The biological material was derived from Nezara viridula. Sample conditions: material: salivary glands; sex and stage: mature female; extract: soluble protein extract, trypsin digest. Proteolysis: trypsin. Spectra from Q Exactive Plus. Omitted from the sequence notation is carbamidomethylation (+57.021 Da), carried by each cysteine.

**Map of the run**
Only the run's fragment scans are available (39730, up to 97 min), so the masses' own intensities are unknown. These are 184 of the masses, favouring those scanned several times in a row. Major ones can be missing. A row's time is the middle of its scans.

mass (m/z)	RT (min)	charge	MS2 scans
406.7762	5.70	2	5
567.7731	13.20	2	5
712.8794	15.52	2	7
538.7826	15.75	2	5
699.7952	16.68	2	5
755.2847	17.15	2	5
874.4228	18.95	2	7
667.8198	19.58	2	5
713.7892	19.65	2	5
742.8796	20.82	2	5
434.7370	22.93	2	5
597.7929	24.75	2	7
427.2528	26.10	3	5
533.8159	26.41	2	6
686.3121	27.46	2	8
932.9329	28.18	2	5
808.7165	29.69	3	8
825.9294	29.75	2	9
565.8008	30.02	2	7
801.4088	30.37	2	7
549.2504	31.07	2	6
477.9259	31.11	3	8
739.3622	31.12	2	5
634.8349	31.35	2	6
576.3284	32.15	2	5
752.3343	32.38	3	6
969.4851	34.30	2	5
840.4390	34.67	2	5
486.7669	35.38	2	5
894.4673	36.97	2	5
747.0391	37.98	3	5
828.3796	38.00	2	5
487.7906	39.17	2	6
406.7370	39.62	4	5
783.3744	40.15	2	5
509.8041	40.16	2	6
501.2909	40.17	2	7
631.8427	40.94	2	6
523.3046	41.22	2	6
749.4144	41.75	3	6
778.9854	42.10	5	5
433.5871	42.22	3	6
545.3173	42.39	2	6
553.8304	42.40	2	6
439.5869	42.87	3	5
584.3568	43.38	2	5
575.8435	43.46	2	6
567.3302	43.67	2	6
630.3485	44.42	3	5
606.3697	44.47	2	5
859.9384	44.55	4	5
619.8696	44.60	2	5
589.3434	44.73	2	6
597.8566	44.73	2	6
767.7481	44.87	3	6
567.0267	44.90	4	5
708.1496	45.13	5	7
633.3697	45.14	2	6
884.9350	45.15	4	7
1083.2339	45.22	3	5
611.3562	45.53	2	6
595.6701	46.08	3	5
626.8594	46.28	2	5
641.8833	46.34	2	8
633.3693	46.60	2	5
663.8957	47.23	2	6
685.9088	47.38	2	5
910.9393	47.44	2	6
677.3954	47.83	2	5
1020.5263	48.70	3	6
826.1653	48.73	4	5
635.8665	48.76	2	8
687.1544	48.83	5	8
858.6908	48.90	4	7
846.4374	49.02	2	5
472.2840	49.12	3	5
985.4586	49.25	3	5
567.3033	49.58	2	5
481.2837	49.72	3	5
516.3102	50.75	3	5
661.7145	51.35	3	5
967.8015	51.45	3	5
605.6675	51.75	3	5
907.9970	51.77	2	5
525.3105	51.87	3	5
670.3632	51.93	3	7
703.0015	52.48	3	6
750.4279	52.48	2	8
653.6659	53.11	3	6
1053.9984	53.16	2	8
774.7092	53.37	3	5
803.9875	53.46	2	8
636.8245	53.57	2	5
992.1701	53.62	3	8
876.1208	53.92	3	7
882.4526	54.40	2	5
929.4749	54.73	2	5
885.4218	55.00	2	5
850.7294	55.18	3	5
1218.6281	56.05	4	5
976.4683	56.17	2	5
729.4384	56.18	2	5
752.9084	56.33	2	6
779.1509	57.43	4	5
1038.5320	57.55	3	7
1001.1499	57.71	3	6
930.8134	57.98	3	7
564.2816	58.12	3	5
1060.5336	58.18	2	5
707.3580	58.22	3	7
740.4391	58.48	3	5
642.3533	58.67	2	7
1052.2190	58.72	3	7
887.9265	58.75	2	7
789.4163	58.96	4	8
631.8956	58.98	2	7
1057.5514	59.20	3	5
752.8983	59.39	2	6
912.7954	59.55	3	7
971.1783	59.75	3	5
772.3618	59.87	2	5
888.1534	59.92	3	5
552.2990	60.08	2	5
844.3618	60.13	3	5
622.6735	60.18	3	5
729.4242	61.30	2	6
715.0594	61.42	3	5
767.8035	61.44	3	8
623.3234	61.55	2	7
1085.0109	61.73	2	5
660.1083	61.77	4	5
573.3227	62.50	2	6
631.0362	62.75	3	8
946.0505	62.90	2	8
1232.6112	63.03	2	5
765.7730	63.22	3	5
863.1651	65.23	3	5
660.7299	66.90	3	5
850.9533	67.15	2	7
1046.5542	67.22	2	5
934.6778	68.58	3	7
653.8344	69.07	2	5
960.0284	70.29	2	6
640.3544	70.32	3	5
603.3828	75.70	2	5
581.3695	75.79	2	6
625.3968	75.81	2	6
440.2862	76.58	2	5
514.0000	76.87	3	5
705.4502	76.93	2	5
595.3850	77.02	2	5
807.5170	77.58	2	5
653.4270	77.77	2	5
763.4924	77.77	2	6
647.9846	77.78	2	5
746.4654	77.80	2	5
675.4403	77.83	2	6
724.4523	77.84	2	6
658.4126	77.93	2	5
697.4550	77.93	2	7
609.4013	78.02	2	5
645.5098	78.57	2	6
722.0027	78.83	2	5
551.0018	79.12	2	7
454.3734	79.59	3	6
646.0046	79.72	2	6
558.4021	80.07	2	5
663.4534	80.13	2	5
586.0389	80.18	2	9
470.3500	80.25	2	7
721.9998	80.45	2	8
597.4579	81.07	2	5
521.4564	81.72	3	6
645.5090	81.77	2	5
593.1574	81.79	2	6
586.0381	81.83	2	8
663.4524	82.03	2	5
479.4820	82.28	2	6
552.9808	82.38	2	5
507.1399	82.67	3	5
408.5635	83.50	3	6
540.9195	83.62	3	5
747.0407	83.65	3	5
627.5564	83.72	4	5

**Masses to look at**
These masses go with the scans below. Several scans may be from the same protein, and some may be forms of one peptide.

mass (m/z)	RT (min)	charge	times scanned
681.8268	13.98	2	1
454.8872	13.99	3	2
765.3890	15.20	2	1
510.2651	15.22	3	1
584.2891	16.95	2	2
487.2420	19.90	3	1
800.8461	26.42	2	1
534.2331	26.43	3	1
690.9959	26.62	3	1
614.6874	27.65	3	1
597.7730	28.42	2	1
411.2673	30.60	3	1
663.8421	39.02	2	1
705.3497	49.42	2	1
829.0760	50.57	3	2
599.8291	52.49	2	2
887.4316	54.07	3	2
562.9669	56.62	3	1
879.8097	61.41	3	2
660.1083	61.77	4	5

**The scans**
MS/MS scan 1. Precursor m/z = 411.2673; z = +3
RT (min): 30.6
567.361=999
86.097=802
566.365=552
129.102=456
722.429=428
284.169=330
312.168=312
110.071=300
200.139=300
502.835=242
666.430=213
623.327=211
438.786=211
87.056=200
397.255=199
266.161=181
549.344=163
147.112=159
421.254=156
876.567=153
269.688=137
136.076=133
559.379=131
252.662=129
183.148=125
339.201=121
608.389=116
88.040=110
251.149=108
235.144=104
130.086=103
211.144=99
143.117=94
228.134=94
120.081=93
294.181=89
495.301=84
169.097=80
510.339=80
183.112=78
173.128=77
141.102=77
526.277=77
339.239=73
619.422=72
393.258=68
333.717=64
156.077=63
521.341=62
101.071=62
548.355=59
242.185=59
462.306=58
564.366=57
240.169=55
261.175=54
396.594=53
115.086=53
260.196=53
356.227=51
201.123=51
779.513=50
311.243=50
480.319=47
Annotation:
147.112,y1
284.169,y2
397.255,y3
510.339,y4
567.361,y5
666.430,y6
333.717,y6++
779.513,y7
876.567,y8
438.786,y8++
502.835,y9++
559.379,y10++
228.134,b2
356.227,b3
566.365,b5
129.102,y1-H2O
130.086,y1-NH3
266.161,y2-H2O
339.201,b3-NH3
548.355,b5-H2O
549.344,b5-NH3
87.056,a1
200.139,a2
183.148,int(PL-CO)
211.144,int(PL)
242.185,int(LK)
251.149,int(LH)
339.239,int(LKP)
421.254,int(GLLH)
480.319,int(PLVGL)
86.097,immonium L/I
110.071,immonium H
Candidate: NLKPLVGLLHK - secure, 99%
Protein: Peptidase M14 domain-containing protein (NEZAVI_LOCUS4212, A0A9P0E9Z7)

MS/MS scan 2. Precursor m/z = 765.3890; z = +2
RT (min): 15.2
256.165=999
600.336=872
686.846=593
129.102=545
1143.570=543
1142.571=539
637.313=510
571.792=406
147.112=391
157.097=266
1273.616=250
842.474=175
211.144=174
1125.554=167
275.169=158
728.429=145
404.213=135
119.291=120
Annotation:
147.112,y1
275.169,y3
404.213,y4
600.336,y6
728.429,y7
842.474,y8
1142.571,y11
571.792,y11++
1273.616,y12
637.313,y12++
686.846,y13++
157.097,b2
256.165,b3
129.102,a2
1143.570,y11 M+1
Candidate: GVVMGENNKPVEGAK isolated at M+1 - probable, 90%
Protein: Peptidase M14 domain-containing protein (NEZAVI_LOCUS4212, A0A9P0E9Z7)

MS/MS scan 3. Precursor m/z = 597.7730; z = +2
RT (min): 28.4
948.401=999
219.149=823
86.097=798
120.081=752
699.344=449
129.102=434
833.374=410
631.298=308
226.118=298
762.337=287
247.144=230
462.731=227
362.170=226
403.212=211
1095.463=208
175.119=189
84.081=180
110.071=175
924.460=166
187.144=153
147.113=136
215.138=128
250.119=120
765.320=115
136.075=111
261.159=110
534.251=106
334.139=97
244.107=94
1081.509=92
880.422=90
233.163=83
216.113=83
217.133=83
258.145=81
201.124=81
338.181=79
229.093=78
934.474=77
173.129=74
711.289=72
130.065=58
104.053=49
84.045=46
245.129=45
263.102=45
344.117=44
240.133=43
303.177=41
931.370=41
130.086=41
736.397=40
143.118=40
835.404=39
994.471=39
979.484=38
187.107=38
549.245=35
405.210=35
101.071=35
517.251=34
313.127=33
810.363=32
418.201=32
Annotation:
175.119,y1
403.212,y3
517.251,y4
631.298,y5
762.337,y6
833.374,y7
948.401,y8
1095.463,y9
247.144,b2
362.170,b3
931.370,y8-NH3
219.149,a2
229.093,int(NN)
263.102,int(FD)
334.139,int(FDA)
104.053,immonium M
120.081,immonium F
Candidate: VFDAMNNPMR - secure, 99%
Protein: Peptidase M14 domain-containing protein (NEZAVI_LOCUS4212, A0A9P0E9Z7)

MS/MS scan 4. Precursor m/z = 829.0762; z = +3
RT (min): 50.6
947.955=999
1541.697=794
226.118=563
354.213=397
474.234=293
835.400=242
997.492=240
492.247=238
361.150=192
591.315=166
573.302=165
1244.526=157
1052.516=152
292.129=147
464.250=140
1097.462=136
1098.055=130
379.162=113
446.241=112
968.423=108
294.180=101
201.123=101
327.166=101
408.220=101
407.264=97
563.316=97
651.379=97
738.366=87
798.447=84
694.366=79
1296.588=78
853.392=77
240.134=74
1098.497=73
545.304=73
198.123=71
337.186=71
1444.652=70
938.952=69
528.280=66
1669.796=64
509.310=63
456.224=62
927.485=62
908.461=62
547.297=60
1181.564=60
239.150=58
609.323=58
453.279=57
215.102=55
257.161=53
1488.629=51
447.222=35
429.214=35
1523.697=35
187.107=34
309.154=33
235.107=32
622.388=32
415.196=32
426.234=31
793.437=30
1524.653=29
Annotation:
294.180,y2
407.264,y3
609.323,y5
738.366,y6
853.392,y7
968.423,y8
1097.462,y9
1244.526,y10
1444.652,y12
1541.697,y13
1669.796,y14
835.400,y14++
947.955,y16++
997.492,y17++
292.129,b3
379.162,b4
492.247,b5
591.315,b6
938.952,b17++
1523.697,y13-H2O
361.150,b4-H2O
474.234,b5-H2O
573.302,b6-H2O
927.485,b9-NH3
464.250,b9-NH3++
563.316,a6
198.123,int(PQ-CO)
201.123,int(SL)
226.118,int(PQ)
235.107,int(FS)
257.161,int(QK)
354.213,int(PQK)
453.279,int(VPQK)
651.379,int(PQKPSL)
Candidate: SGFSLVPQKPSLFEDDESDLFK - secure, 99%
Protein: Peptidase M14 domain-containing protein (NEZAVI_LOCUS4212, A0A9P0E9Z7)

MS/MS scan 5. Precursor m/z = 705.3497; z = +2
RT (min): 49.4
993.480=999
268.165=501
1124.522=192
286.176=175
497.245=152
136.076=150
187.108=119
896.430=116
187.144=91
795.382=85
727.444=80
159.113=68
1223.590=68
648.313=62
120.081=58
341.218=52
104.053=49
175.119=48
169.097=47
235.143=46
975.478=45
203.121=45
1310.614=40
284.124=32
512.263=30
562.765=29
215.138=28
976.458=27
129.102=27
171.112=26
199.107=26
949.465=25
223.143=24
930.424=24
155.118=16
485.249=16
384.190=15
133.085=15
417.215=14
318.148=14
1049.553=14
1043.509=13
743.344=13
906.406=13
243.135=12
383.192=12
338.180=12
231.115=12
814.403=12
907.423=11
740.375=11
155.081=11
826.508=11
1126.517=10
Annotation:
175.119,y1
338.180,y2
485.249,y3
648.313,y4
795.382,y5
896.430,y6
993.480,y7
497.245,y7++
1124.522,y8
562.765,y8++
1223.590,y9
1310.614,y10
187.108,b2
286.176,b3
417.215,b4
975.478,y7-H2O
976.458,y7-NH3
169.097,b2-H2O
268.165,b3-H2O
159.113,a2
171.112,int(PT-CO)
199.107,int(PT)
203.121,int(VM-CO)
231.115,int(VM)
318.148,int(SVM)
104.053,immonium M
120.081,immonium F
136.076,immonium Y
Candidate: VSVMPTFYFYR - secure, 99%
Protein: Thioredoxin-like protein 1 (NEZAVI_LOCUS13445, A0A9P0HNX7)

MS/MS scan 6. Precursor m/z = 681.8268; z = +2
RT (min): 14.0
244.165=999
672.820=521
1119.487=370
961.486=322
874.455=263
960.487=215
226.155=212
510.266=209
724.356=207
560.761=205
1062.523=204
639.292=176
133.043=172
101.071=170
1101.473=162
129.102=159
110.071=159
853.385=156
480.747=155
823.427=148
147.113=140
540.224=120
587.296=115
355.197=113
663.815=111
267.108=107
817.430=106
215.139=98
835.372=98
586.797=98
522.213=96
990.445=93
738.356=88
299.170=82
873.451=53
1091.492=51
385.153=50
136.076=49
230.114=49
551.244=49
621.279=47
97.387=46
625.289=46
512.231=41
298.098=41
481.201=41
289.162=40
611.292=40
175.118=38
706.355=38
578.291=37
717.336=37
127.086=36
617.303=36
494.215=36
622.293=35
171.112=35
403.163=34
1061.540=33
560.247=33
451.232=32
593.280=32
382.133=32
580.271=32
Annotation:
147.113,y1
244.165,y2
510.266,y4
625.289,y5
724.356,y6
823.427,y7
960.487,y8
480.747,y8++
560.761,y9++
617.303,y10++
403.163,b3
540.224,b4
639.292,b5
738.356,b6
853.385,b7
990.445,b8
1119.487,b9
560.247,b9++
129.102,y1-H2O
226.155,y2-H2O
355.197,y3-H2O
706.355,y6-H2O
385.153,b3-H2O
522.213,b4-H2O
621.279,b5-H2O
835.372,b7-H2O
1101.473,b9-H2O
551.244,b9-H2O++
215.139,a2
611.292,a5
1091.492,a9
672.820,precursor-H2O++
267.108,int(HE)
298.098,int(CH)
382.133,int(DHE)
451.232,int(HVVD)
481.201,int(VDHE)
110.071,immonium H
133.043,immonium C(cam)
Candidate: ELCHVVDHEPK - secure, 99%
Protein: Acetyl-CoA hydrolase (NEZAVI_LOCUS13281, A0A9P0HMW4)

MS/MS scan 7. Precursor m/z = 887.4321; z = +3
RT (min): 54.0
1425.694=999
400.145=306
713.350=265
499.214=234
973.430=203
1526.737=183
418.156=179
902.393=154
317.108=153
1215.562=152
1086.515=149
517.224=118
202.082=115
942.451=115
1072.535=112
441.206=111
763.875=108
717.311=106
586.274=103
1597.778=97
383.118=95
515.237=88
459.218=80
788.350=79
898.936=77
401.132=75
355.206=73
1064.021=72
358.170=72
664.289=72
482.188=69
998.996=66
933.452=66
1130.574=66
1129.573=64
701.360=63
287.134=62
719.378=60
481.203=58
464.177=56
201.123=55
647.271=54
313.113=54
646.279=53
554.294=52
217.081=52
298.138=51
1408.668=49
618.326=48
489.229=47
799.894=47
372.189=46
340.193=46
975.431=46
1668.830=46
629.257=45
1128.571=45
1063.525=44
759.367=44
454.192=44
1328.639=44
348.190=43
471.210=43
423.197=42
Annotation:
355.206,y3
515.237,y4
586.274,y5
717.311,y6
788.350,y7
902.393,y8
973.430,y9
1086.515,y10
1215.562,y11
1328.639,y12
1425.694,y13
713.350,y13++
1526.737,y14
763.875,y14++
1597.778,y15
1668.830,y16
898.936,y18++
942.451,y19++
998.996,y20++
1072.535,y21++
202.082,b2
317.108,b3
418.156,b4
517.224,b5
664.289,b6
201.123,y2-NH3
1408.668,y13-NH3
933.452,y19-H2O++
1064.021,y21-NH3++
400.145,b4-H2O
401.132,b4-NH3
499.214,b5-H2O
646.279,b6-H2O
647.271,b6-NH3
759.367,b7-H2O
975.431,b10-NH3
489.229,a5
217.081,int(DT)
287.134,int(SGAA)
348.190,int(TVF)
Candidate: SNDTVFLSGAAATPIELANAMACHAK - secure, 99%
Protein: Acetyl-CoA hydrolase (NEZAVI_LOCUS13281, A0A9P0HMW4)

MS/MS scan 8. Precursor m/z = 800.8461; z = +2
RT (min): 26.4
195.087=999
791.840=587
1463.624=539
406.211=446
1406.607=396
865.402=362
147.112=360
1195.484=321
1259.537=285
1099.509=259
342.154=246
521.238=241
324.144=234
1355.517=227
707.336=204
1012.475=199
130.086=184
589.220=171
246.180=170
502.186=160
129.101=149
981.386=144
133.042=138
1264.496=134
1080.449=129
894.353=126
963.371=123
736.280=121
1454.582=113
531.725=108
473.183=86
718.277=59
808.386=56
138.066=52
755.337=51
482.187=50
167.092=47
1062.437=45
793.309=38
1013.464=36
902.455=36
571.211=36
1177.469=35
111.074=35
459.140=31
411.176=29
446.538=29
Annotation:
147.112,y1
246.180,y2
406.211,y3
521.238,y4
707.336,y6
808.386,y7
865.402,y8
1012.475,y9
1099.509,y10
1259.537,y11
1406.607,y12
1463.624,y13
195.087,b2
342.154,b3
502.186,b4
589.220,b5
736.280,b6
793.309,b7
894.353,b8
981.386,b9
1080.449,b10
1195.484,b11
1355.517,b12
1454.582,b13
129.101,y1-H2O
130.086,y1-NH3
324.144,b3-H2O
571.211,b5-H2O
718.277,b6-H2O
963.371,b9-H2O
482.187,b9-H2O++
1062.437,b10-H2O
531.725,b10-H2O++
1177.469,b11-H2O
167.092,a2
791.840,precursor-H2O++
133.042,immonium C(cam)
Candidate: HGFCSFGTSVDCVK - secure, 99%
Protein: Acetyl-CoA hydrolase (NEZAVI_LOCUS13281, A0A9P0HMW4)

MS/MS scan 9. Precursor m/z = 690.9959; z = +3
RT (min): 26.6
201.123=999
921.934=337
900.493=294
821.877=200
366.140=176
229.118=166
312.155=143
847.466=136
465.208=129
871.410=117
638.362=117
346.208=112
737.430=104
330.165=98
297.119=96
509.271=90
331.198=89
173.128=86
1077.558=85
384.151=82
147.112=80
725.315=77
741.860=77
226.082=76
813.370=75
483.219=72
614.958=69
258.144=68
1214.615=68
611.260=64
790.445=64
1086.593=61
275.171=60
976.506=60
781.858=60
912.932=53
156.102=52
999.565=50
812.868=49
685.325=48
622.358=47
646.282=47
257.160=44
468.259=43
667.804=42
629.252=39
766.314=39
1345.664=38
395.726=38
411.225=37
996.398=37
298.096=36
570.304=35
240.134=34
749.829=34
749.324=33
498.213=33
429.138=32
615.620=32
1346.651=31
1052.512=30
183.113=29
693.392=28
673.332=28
Annotation:
147.112,y1
275.171,y2
346.208,y3
509.271,y4
622.358,y5
693.392,y6
790.445,y7
395.726,y7++
847.466,y8
976.506,y9
1077.558,y10
1214.615,y11
1345.664,y12
673.332,y12++
741.860,y13++
821.877,y14++
871.410,y15++
921.934,y16++
614.958,y16+++
229.118,b2
330.165,b3
725.315,b13++
781.858,b14++
257.160,y2-H2O
258.144,y2-NH3
812.868,y14-H2O++
813.370,y14-NH3++
912.932,y16-H2O++
312.155,b3-H2O
411.225,b4-H2O
201.123,a2
685.325,precursor-NH3+++
298.096,int(CH)
429.138,int(CHM)
498.213,int(TVCH)
Candidate: DITVCHMHTEGPALYAQK - secure, 99%
Protein: Acetyl-CoA hydrolase (NEZAVI_LOCUS13281, A0A9P0HMW4)

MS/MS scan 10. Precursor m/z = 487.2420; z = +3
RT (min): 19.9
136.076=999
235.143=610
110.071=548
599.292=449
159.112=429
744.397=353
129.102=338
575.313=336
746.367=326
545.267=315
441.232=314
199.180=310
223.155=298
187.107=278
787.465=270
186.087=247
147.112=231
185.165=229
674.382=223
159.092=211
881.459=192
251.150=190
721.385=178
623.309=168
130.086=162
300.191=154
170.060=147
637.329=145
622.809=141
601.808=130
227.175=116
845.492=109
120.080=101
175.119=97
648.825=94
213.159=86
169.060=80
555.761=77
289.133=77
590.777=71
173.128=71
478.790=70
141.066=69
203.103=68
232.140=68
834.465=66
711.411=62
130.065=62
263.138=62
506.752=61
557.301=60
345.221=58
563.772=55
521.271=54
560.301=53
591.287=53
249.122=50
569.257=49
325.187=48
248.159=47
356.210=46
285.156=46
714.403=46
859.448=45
Annotation:
175.119,y1
232.140,y2
345.221,y3
744.397,y7
881.459,y8
441.232,y8++
506.752,y9++
563.772,y10++
599.292,y11++
648.825,y12++
263.138,b2
590.777,y11-NH3++
235.143,a2
285.156,int(VAN)
110.071,immonium H
136.076,immonium Y
Candidate: YVANMHGNEVIGR - secure, 99%
Protein: Peptidase M14 domain-containing protein (NEZAVI_LOCUS4212, A0A9P0E9Z7)

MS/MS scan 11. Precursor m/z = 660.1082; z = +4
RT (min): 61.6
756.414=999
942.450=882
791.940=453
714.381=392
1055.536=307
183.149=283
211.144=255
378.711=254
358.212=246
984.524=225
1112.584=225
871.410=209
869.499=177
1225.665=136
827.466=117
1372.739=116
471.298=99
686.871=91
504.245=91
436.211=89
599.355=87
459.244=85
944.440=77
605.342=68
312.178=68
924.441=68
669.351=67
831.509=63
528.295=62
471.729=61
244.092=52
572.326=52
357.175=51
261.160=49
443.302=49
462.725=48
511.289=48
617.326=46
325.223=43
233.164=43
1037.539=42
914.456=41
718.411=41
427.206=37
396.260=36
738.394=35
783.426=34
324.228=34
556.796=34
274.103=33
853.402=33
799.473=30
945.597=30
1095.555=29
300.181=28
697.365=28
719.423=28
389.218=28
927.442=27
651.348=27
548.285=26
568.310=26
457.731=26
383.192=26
Annotation:
312.178,y2
459.244,y3
572.326,y4
756.414,y6
378.711,y6++
869.499,y7
984.524,y8
1112.584,y9
556.796,y9++
1225.665,y10
1372.739,y11
686.871,y11++
791.940,y13++
528.295,y13+++
325.223,b3
396.260,b4
511.289,b5
568.310,b6
669.351,b7
871.410,b9
436.211,b9++
942.450,b10
471.729,b10++
1055.536,b11
1095.555,y9-NH3
548.285,y9-NH3++
783.426,y13-NH3++
651.348,b7-H2O
853.402,b9-H2O
427.206,b9-H2O++
924.441,b10-H2O
462.725,b10-H2O++
914.456,a10
183.149,int(IP-CO)
211.144,int(IP)
233.164,int(IF-CO)
244.092,int(QD)
261.160,int(IF)
274.103,int(DGT)
324.228,int(IPI)
357.175,int(LQD)
358.212,int(PIF)
383.192,int(PVAD)
389.218,int(FLQ)
471.298,int(IPIF)
504.245,int(FLQD)
599.355,int(PIFLQ)
714.381,int(PIFLQD)
Candidate: KPVADGTSDAIPIFLQDIPSLFHR - secure, 99%
Protein: Acetyl-CoA hydrolase (NEZAVI_LOCUS13281, A0A9P0HMW4)

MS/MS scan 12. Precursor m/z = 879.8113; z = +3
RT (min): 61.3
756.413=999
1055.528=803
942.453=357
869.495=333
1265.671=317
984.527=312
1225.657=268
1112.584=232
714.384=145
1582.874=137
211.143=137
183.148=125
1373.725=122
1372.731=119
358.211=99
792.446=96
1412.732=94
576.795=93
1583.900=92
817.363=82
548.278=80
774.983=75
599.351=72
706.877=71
Same neutral mass as scan 11, at another charge and at about the same time. Shared peaks include scan 11's b10, b11, y6, y7, y8, y9, y10 and y11.
Annotation:
756.413,y6
869.495,y7
984.527,y8
1112.584,y9
1225.657,y10
1372.731,y11
1582.874,y13
942.453,b10
1055.528,b11
576.795,b12++
1265.671,b13
1412.732,b14
706.877,b14++
548.278,y9-NH3++
183.148,int(IP-CO)
211.143,int(IP)
358.211,int(PIF)
599.351,int(PIFLQ)
714.384,int(PIFLQD)
1373.725,y11 M+1
Candidate: KPVADGTSDAIPIFLQDIPSLFHR - probable, 90%
Protein: Acetyl-CoA hydrolase (NEZAVI_LOCUS13281, A0A9P0HMW4)

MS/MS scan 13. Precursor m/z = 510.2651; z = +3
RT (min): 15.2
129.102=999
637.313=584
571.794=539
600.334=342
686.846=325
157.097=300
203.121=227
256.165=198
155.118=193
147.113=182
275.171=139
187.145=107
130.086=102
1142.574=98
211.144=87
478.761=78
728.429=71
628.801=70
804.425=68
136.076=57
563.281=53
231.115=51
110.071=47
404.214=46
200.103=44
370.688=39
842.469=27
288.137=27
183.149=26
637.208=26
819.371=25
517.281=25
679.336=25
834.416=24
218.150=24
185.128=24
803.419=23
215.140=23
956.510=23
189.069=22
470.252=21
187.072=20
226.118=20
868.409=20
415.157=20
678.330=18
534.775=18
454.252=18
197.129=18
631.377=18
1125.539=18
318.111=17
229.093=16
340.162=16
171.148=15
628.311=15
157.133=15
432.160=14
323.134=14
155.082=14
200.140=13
Annotation:
147.113,y1
218.150,y2
275.171,y3
404.214,y4
600.334,y6
728.429,y7
842.469,y8
956.510,y9
478.761,y9++
1142.574,y11
571.794,y11++
637.313,y12++
686.846,y13++
157.097,b2
256.165,b3
130.086,y1-NH3
200.140,y2-H2O
470.252,y9-NH3++
628.311,y12-H2O++
628.801,y12-NH3++
678.330,y13-NH3++
129.102,a2
187.072,int(GE)
189.069,int(MG)
197.129,int(PV)
203.121,int(VM-CO)
229.093,int(NN)
231.115,int(VM)
288.137,int(VMG)
318.111,int(MGE)
415.157,int(GENN)
Candidate: GVVMGENNKPVEGAK - secure, 99%
Protein: Peptidase M14 domain-containing protein (NEZAVI_LOCUS4212, A0A9P0E9Z7)

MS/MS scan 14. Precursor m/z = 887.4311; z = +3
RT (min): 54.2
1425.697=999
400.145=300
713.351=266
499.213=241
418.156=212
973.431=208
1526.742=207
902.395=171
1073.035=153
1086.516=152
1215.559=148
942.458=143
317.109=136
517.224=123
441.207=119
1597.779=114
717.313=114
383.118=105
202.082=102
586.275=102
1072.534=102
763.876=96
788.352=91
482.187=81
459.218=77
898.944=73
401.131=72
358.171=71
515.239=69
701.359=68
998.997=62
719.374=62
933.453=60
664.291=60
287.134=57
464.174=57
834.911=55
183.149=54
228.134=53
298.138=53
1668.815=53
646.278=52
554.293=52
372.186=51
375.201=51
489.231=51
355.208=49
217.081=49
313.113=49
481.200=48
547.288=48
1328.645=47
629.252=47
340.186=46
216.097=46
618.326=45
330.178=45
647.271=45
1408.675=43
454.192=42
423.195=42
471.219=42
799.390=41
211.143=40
The same precursor as scan 7 and at about the same time. Shared peaks include that scan's y14, y14++, y15, y16, y18++, y19++, y20++ and y21++.
Annotation:
355.208,y3
515.239,y4
586.275,y5
717.313,y6
788.352,y7
902.395,y8
973.431,y9
1086.516,y10
1215.559,y11
1328.645,y12
1425.697,y13
713.351,y13++
1526.742,y14
763.876,y14++
1597.779,y15
799.390,y15++
1668.815,y16
834.911,y16++
898.944,y18++
942.458,y19++
998.997,y20++
1072.534,y21++
202.082,b2
317.109,b3
418.156,b4
517.224,b5
664.291,b6
1408.675,y13-NH3
933.453,y19-H2O++
400.145,b4-H2O
401.131,b4-NH3
499.213,b5-H2O
646.278,b6-H2O
647.271,b6-NH3
489.231,a5
183.149,int(PI-CO)
211.143,int(PI)
216.097,int(SGA)
217.081,int(DT)
287.134,int(SGAA)
340.186,int(PIE)
1073.035,y21++ M+1
Candidate: SNDTVFLSGAAATPIELANAMACHAK - secure, 99%
Protein: Acetyl-CoA hydrolase (NEZAVI_LOCUS13281, A0A9P0HMW4)

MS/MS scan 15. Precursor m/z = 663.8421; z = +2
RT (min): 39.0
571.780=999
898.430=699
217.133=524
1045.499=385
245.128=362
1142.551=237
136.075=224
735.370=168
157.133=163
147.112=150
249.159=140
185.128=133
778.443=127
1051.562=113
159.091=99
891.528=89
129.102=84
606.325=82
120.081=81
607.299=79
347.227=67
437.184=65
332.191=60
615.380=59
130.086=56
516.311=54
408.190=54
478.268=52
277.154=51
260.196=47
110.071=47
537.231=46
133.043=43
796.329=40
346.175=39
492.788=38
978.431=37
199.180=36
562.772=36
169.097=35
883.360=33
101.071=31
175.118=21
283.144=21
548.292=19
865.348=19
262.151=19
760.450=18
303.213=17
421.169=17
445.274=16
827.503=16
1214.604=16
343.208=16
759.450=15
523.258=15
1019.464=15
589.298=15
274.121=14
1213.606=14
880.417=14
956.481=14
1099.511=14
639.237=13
Annotation:
147.112,y1
260.196,y2
347.227,y3
478.268,y4
606.325,y5
735.370,y6
898.430,y7
1045.499,y8
523.258,y8++
1142.551,y9
571.780,y9++
607.299,y10++
185.128,b2
129.102,y1-H2O
130.086,y1-NH3
589.298,y5-NH3
880.417,y7-H2O
562.772,y9-H2O++
157.133,a2
169.097,int(AP)
217.133,int(PF-CO)
245.128,int(PF)
408.190,int(PFY)
421.169,int(YEQ)
537.231,int(PFYE)
796.329,int(PFYEQM)
101.071,immonium Q
120.081,immonium F
136.075,immonium Y
Candidate: IAPFYEQMSIK - secure, 99%
Protein: Thioredoxin-like protein 1 (NEZAVI_LOCUS13445, A0A9P0HNX7)
Likely also present: LYCIYVAIGQK (2+, m/z 664.36): b2 277.154, y3 332.191, b3 437.184, y4 445.274, y5 516.311, y6 615.380, y7 778.443, y8 891.528, y9 1051.562

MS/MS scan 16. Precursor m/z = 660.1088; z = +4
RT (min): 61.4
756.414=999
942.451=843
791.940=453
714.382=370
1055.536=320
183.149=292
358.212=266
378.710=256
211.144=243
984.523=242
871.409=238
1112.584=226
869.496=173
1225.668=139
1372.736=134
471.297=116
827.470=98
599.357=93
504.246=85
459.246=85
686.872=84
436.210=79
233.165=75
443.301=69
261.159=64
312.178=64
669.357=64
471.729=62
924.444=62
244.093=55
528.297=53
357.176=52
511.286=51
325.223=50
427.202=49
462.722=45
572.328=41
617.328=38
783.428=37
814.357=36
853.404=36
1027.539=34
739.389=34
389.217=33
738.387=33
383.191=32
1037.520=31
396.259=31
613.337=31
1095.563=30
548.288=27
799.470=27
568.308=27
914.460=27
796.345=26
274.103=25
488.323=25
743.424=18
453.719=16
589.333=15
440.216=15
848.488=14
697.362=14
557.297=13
The same precursor as scan 11 and at about the same time. Recurring here: scan 11's y7, y8, y9, y10, y11, y11++, y13++ and y13+++.
Annotation:
312.178,y2
459.246,y3
572.328,y4
756.414,y6
378.710,y6++
869.496,y7
984.523,y8
1112.584,y9
1225.668,y10
613.337,y10++
1372.736,y11
686.872,y11++
791.940,y13++
528.297,y13+++
848.488,y14++
325.223,b3
396.259,b4
511.286,b5
568.308,b6
669.357,b7
871.409,b9
436.210,b9++
942.451,b10
471.729,b10++
1055.536,b11
739.389,y6-NH3
1095.563,y9-NH3
548.288,y9-NH3++
783.428,y13-NH3++
853.404,b9-H2O
427.202,b9-H2O++
924.444,b10-H2O
462.722,b10-H2O++
1037.520,b11-H2O
914.460,a10
1027.539,a11
183.149,int(IP-CO)
211.144,int(IP)
233.165,int(IF-CO)
244.093,int(QD)
261.159,int(IF)
274.103,int(DGT)
357.176,int(LQD)
358.212,int(PIF)
383.191,int(PVAD)
389.217,int(FLQ)
440.216,int(PVADG)
471.297,int(IPIF)
504.246,int(FLQD)
599.357,int(PIFLQ)
714.382,int(PIFLQD)
Candidate: KPVADGTSDAIPIFLQDIPSLFHR - secure, 99%
Protein: Acetyl-CoA hydrolase (NEZAVI_LOCUS13281, A0A9P0HMW4)

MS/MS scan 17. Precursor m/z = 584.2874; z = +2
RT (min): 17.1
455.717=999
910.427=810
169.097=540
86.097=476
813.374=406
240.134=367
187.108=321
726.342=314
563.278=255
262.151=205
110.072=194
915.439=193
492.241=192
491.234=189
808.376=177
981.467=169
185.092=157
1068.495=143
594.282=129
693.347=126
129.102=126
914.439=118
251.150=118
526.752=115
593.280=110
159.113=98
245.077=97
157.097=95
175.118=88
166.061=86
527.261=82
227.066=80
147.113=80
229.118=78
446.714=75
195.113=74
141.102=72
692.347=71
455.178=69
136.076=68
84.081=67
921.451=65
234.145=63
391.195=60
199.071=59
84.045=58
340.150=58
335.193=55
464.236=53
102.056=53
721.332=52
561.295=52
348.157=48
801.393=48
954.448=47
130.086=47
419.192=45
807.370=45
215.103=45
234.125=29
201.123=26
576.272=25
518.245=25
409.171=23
Annotation:
175.118,y1
262.151,y2
391.195,y3
492.241,y4
563.278,y5
726.342,y6
813.374,y7
910.427,y8
455.717,y8++
981.467,y9
491.234,y9++
1068.495,y10
187.108,b2
446.714,y8-H2O++
169.097,b2-H2O
240.134,b3-H2O
159.113,a2
157.097,int(PS-CO)
185.092,int(PS)
348.157,int(PSY)
419.192,int(APSY)
84.045,immonium E-H2O
102.056,immonium E
136.076,immonium Y
Candidate: VSAPSYATESR - secure, 99%
Protein: Peptidase M14 domain-containing protein (NEZAVI_LOCUS4212, A0A9P0E9Z7)

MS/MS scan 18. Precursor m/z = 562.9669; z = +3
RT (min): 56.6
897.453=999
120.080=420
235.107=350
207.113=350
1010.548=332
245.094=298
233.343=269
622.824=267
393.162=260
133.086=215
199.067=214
Annotation:
897.453,y8
1010.548,y9
622.824,y11++
199.067,b2-H2O
207.113,int(SF-CO)
235.107,int(SF)
120.080,immonium F
Candidate: ESLISFIEAAHWGVK - uncertain, 60%; none of these - uncertain, 40%
Protein: Peptidase M14 domain-containing protein (NEZAVI_LOCUS4212, A0A9P0E9Z7), if the peptide is right

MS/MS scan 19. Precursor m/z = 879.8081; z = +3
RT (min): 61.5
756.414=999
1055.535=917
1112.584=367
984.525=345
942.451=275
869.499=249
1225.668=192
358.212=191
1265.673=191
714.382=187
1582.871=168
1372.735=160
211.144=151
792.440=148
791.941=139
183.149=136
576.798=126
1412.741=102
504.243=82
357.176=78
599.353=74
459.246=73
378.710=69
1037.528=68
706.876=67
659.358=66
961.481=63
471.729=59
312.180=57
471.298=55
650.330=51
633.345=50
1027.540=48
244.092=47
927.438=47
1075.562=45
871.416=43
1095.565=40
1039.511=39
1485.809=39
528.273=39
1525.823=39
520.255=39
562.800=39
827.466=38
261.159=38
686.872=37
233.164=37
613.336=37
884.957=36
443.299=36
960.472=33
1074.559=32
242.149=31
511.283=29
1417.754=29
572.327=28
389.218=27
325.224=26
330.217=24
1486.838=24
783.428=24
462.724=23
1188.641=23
The same neutral mass as scan 11, in a different charge state and at about the same time. The peaks in common include scan 11's y6++, y7, y8, y9, y10, y11, y11++ and y13++.
Annotation:
312.180,y2
459.246,y3
572.327,y4
659.358,y5
756.414,y6
378.710,y6++
869.499,y7
984.525,y8
1112.584,y9
1225.668,y10
613.336,y10++
1372.735,y11
686.872,y11++
1485.809,y12
1582.871,y13
791.941,y13++
325.224,b3
511.283,b5
871.416,b9
942.451,b10
471.729,b10++
1055.535,b11
528.273,b11++
576.798,b12++
1265.673,b13
633.345,b13++
1412.741,b14
706.876,b14++
1525.823,b15
884.957,b17++
1095.565,y9-NH3
783.428,y13-NH3++
462.724,b10-H2O++
1037.528,b11-H2O
1027.540,a11
183.149,int(IP-CO)
211.144,int(IP)
233.164,int(IF-CO)
242.149,int(LQ)
244.092,int(QD)
261.159,int(IF)
357.176,int(LQD)
358.212,int(PIF)
389.218,int(FLQ)
471.298,int(IPIF)
504.243,int(FLQD)
599.353,int(PIFLQ)
714.382,int(PIFLQD)
792.440,y13++ M+1
Candidate: KPVADGTSDAIPIFLQDIPSLFHR - secure, 99%
Protein: Acetyl-CoA hydrolase (NEZAVI_LOCUS13281, A0A9P0HMW4)

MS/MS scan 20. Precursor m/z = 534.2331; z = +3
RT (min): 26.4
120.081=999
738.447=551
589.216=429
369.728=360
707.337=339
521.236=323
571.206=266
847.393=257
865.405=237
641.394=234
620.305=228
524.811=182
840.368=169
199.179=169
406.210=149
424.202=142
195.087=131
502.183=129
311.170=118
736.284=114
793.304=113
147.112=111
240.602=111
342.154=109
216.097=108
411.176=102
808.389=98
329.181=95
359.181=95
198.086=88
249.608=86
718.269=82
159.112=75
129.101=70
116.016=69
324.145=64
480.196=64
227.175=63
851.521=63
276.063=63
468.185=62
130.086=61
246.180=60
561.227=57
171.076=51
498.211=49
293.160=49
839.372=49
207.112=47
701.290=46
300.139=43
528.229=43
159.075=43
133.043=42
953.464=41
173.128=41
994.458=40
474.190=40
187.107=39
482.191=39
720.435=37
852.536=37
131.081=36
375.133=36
Same neutral mass as scan 8, in a different charge state and at about the same time. Recurring here: scan 8's b7, y1, y2, y3, y4, y6, y7 and y8.
Annotation:
147.112,y1
246.180,y2
406.210,y3
521.236,y4
620.305,y5
707.337,y6
808.389,y7
865.405,y8
195.087,b2
342.154,b3
502.183,b4
589.216,b5
736.284,b6
793.304,b7
129.101,y1-H2O
130.086,y1-NH3
847.393,y8-H2O
424.202,y8-H2O++
994.458,y9-H2O
324.145,b3-H2O
571.206,b5-H2O
718.269,b6-H2O
482.191,b9-H2O++
474.190,a4
528.229,precursor-H2O+++
131.081,int(GT-CO)
159.075,int(GT)
159.112,int(SV-CO)
187.107,int(SV)
276.063,int(DC)
375.133,int(VDC)
120.081,immonium F
133.043,immonium C(cam)
Candidate: HGFCSFGTSVDCVK - secure, 99%
Protein: Acetyl-CoA hydrolase (NEZAVI_LOCUS13281, A0A9P0HMW4)

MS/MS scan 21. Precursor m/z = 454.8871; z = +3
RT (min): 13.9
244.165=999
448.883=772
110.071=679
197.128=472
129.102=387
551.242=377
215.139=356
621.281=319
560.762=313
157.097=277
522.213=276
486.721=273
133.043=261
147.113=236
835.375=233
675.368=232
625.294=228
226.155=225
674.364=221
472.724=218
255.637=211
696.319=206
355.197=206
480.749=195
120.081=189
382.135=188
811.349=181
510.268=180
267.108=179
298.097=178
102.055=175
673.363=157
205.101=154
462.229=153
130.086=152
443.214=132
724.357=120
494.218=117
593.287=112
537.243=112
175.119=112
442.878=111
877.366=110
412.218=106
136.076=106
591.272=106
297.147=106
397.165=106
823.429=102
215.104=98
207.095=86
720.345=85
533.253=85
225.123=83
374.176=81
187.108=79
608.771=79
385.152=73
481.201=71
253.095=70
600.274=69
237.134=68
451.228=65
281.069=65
Same neutral mass as scan 6, at another charge and at about the same time. Shared peaks include scan 6's y1, y2, y4, y5, y6, y7, y8++ and y9++.
Annotation:
147.113,y1
244.165,y2
187.108,y3++
510.268,y4
255.637,y4++
625.294,y5
724.357,y6
823.429,y7
412.218,y7++
480.749,y8++
560.762,y9++
374.176,y9+++
608.771,b10++
129.102,y1-H2O
130.086,y1-NH3
226.155,y2-H2O
355.197,y3-H2O
225.123,b2-H2O
385.152,b3-H2O
522.213,b4-H2O
621.281,b5-H2O
720.345,b6-H2O
835.375,b7-H2O
486.721,b8-H2O++
551.242,b9-H2O++
102.055,a1
215.139,a2
448.883,precursor-H2O+++
215.104,int(VD)
237.134,int(HV)
253.095,int(DH)
267.108,int(HE)
298.097,int(CH)
382.135,int(DHE)
397.165,int(CHV)
451.228,int(HVVD)
481.201,int(VDHE)
110.071,immonium H
133.043,immonium C(cam)
Candidate: ELCHVVDHEPK - secure, 99%
Protein: Acetyl-CoA hydrolase (NEZAVI_LOCUS13281, A0A9P0HMW4)

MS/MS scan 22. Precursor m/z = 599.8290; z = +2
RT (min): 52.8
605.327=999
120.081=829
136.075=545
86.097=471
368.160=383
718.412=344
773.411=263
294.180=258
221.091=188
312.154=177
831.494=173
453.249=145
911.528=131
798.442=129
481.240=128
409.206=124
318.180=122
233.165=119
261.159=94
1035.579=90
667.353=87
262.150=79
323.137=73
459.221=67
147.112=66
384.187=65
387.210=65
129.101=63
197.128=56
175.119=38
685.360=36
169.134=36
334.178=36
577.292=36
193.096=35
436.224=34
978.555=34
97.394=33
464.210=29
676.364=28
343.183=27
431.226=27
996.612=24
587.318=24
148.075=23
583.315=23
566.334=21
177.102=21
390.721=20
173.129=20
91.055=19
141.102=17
Annotation:
147.112,y1
294.180,y2
409.206,y3
605.327,y5
718.412,y6
831.494,y7
978.555,y8
1035.579,y9
221.091,b2
368.160,b3
481.240,b4
129.101,y1-H2O
587.318,y5-H2O
193.096,a2
453.249,a4
169.134,int(PV-CO)
197.128,int(PV)
233.165,int(FL-CO)
261.159,int(FL)
312.154,int(PVD)
318.180,int(GFL)
459.221,int(PVDF)
86.097,immonium L/I
120.081,immonium F
136.075,immonium Y
Candidate: YGFLIPVDFK - secure, 99%
Protein: Peptidase M14 domain-containing protein (NEZAVI_LOCUS4212, A0A9P0E9Z7)

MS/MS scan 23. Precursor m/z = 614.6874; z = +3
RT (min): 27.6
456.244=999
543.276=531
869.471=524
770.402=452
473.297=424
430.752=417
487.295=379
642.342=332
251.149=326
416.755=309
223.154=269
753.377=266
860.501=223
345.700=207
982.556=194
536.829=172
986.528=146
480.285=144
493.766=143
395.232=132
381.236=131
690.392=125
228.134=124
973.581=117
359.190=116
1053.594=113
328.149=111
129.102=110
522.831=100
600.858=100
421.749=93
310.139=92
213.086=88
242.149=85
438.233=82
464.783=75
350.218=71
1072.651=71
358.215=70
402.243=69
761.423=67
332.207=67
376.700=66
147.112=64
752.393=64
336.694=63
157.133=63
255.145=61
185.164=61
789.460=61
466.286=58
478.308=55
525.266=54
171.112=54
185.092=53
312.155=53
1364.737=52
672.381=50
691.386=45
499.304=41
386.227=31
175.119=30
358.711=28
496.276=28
Annotation:
147.112,y1
359.190,y3
456.244,y4
543.276,y5
642.342,y6
770.402,y7
869.471,y8
982.556,y9
1053.594,y10
1364.737,y13
251.149,b2
350.218,b3
478.308,b4
690.392,b6
345.700,b6++
789.460,b7
395.232,b7++
860.501,b8
430.752,b8++
973.581,b9
487.295,b9++
1072.651,b10
536.829,b10++
600.858,b11++
129.102,y1-H2O
438.233,y4-H2O
525.266,y5-H2O
752.393,y7-H2O
753.377,y7-NH3
376.700,y7-H2O++
332.207,b3-H2O
672.381,b6-H2O
336.694,b6-H2O++
386.227,b7-H2O++
421.749,b8-H2O++
223.154,a2
171.112,int(VA)
185.092,int(SP)
213.086,int(PD)
228.134,int(VQ)
310.139,int(PPD)
312.155,int(PDV)
496.276,int(PDVAI)
Candidate: HIVKPDVAIVQVSPPDK - secure, 99%
Protein: Acetyl-CoA hydrolase (NEZAVI_LOCUS13281, A0A9P0HMW4)

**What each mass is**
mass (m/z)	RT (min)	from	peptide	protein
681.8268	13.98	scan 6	ELCHVVDHEPK	Acetyl-CoA hydrolase (A0A9P0HMW4)
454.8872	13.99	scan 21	ELCHVVDHEPK	Acetyl-CoA hydrolase (A0A9P0HMW4)
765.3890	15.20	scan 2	GVVMGENNKPVEGAK isolated at M+1	Peptidase M14 domain-containing protein (A0A9P0E9Z7)
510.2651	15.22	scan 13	GVVMGENNKPVEGAK	Peptidase M14 domain-containing protein (A0A9P0E9Z7)
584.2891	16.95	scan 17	VSAPSYATESR	Peptidase M14 domain-containing protein (A0A9P0E9Z7)
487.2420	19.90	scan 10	YVANMHGNEVIGR	Peptidase M14 domain-containing protein (A0A9P0E9Z7)
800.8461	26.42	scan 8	HGFCSFGTSVDCVK	Acetyl-CoA hydrolase (A0A9P0HMW4)
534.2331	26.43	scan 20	HGFCSFGTSVDCVK	Acetyl-CoA hydrolase (A0A9P0HMW4)
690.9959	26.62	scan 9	DITVCHMHTEGPALYAQK	Acetyl-CoA hydrolase (A0A9P0HMW4)
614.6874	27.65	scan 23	HIVKPDVAIVQVSPPDK	Acetyl-CoA hydrolase (A0A9P0HMW4)
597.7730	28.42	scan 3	VFDAMNNPMR	Peptidase M14 domain-containing protein (A0A9P0E9Z7)
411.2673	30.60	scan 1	NLKPLVGLLHK	Peptidase M14 domain-containing protein (A0A9P0E9Z7)
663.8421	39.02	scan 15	IAPFYEQMSIK	Thioredoxin-like protein 1 (A0A9P0HNX7)
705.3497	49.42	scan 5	VSVMPTFYFYR	Thioredoxin-like protein 1 (A0A9P0HNX7)
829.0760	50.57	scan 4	SGFSLVPQKPSLFEDDESDLFK	Peptidase M14 domain-containing protein (A0A9P0E9Z7)
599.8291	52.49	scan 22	YGFLIPVDFK	Peptidase M14 domain-containing protein (A0A9P0E9Z7)
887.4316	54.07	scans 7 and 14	SNDTVFLSGAAATPIELANAMACHAK	Acetyl-CoA hydrolase (A0A9P0HMW4)
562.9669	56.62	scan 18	ESLISFIEAAHWGVK (uncertain)	Peptidase M14 domain-containing protein (A0A9P0E9Z7), if the peptide is right
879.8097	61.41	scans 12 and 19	KPVADGTSDAIPIFLQDIPSLFHR	Acetyl-CoA hydrolase (A0A9P0HMW4)
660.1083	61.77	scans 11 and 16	KPVADGTSDAIPIFLQDIPSLFHR	Acetyl-CoA hydrolase (A0A9P0HMW4)

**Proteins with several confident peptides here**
- Scans 1, 2, 3, 4, 10, 13, 17 and 22: 7 peptides of Peptidase M14 domain-containing protein (NEZAVI_LOCUS4212, A0A9P0E9Z7). These scans cover residues 137-151, 182-192, 228-237, 294-306, 870-880, 889-898 and 1095-1116 of its 1161 residues. Scan 18 may belong here too.
- Scans 5 and 15: 2 peptides of Thioredoxin-like protein 1 (NEZAVI_LOCUS13445, A0A9P0HNX7). These scans cover residues 38-48 and 71-81 of its 284 residues.
- Scans 6, 7, 8, 9, 11, 12, 14, 16, 19, 20, 21 and 23: 6 peptides of Acetyl-CoA hydrolase (NEZAVI_LOCUS13281, A0A9P0HMW4). These scans cover residues 44-54, 67-92, 98-115 and 134-188 of its 484 residues.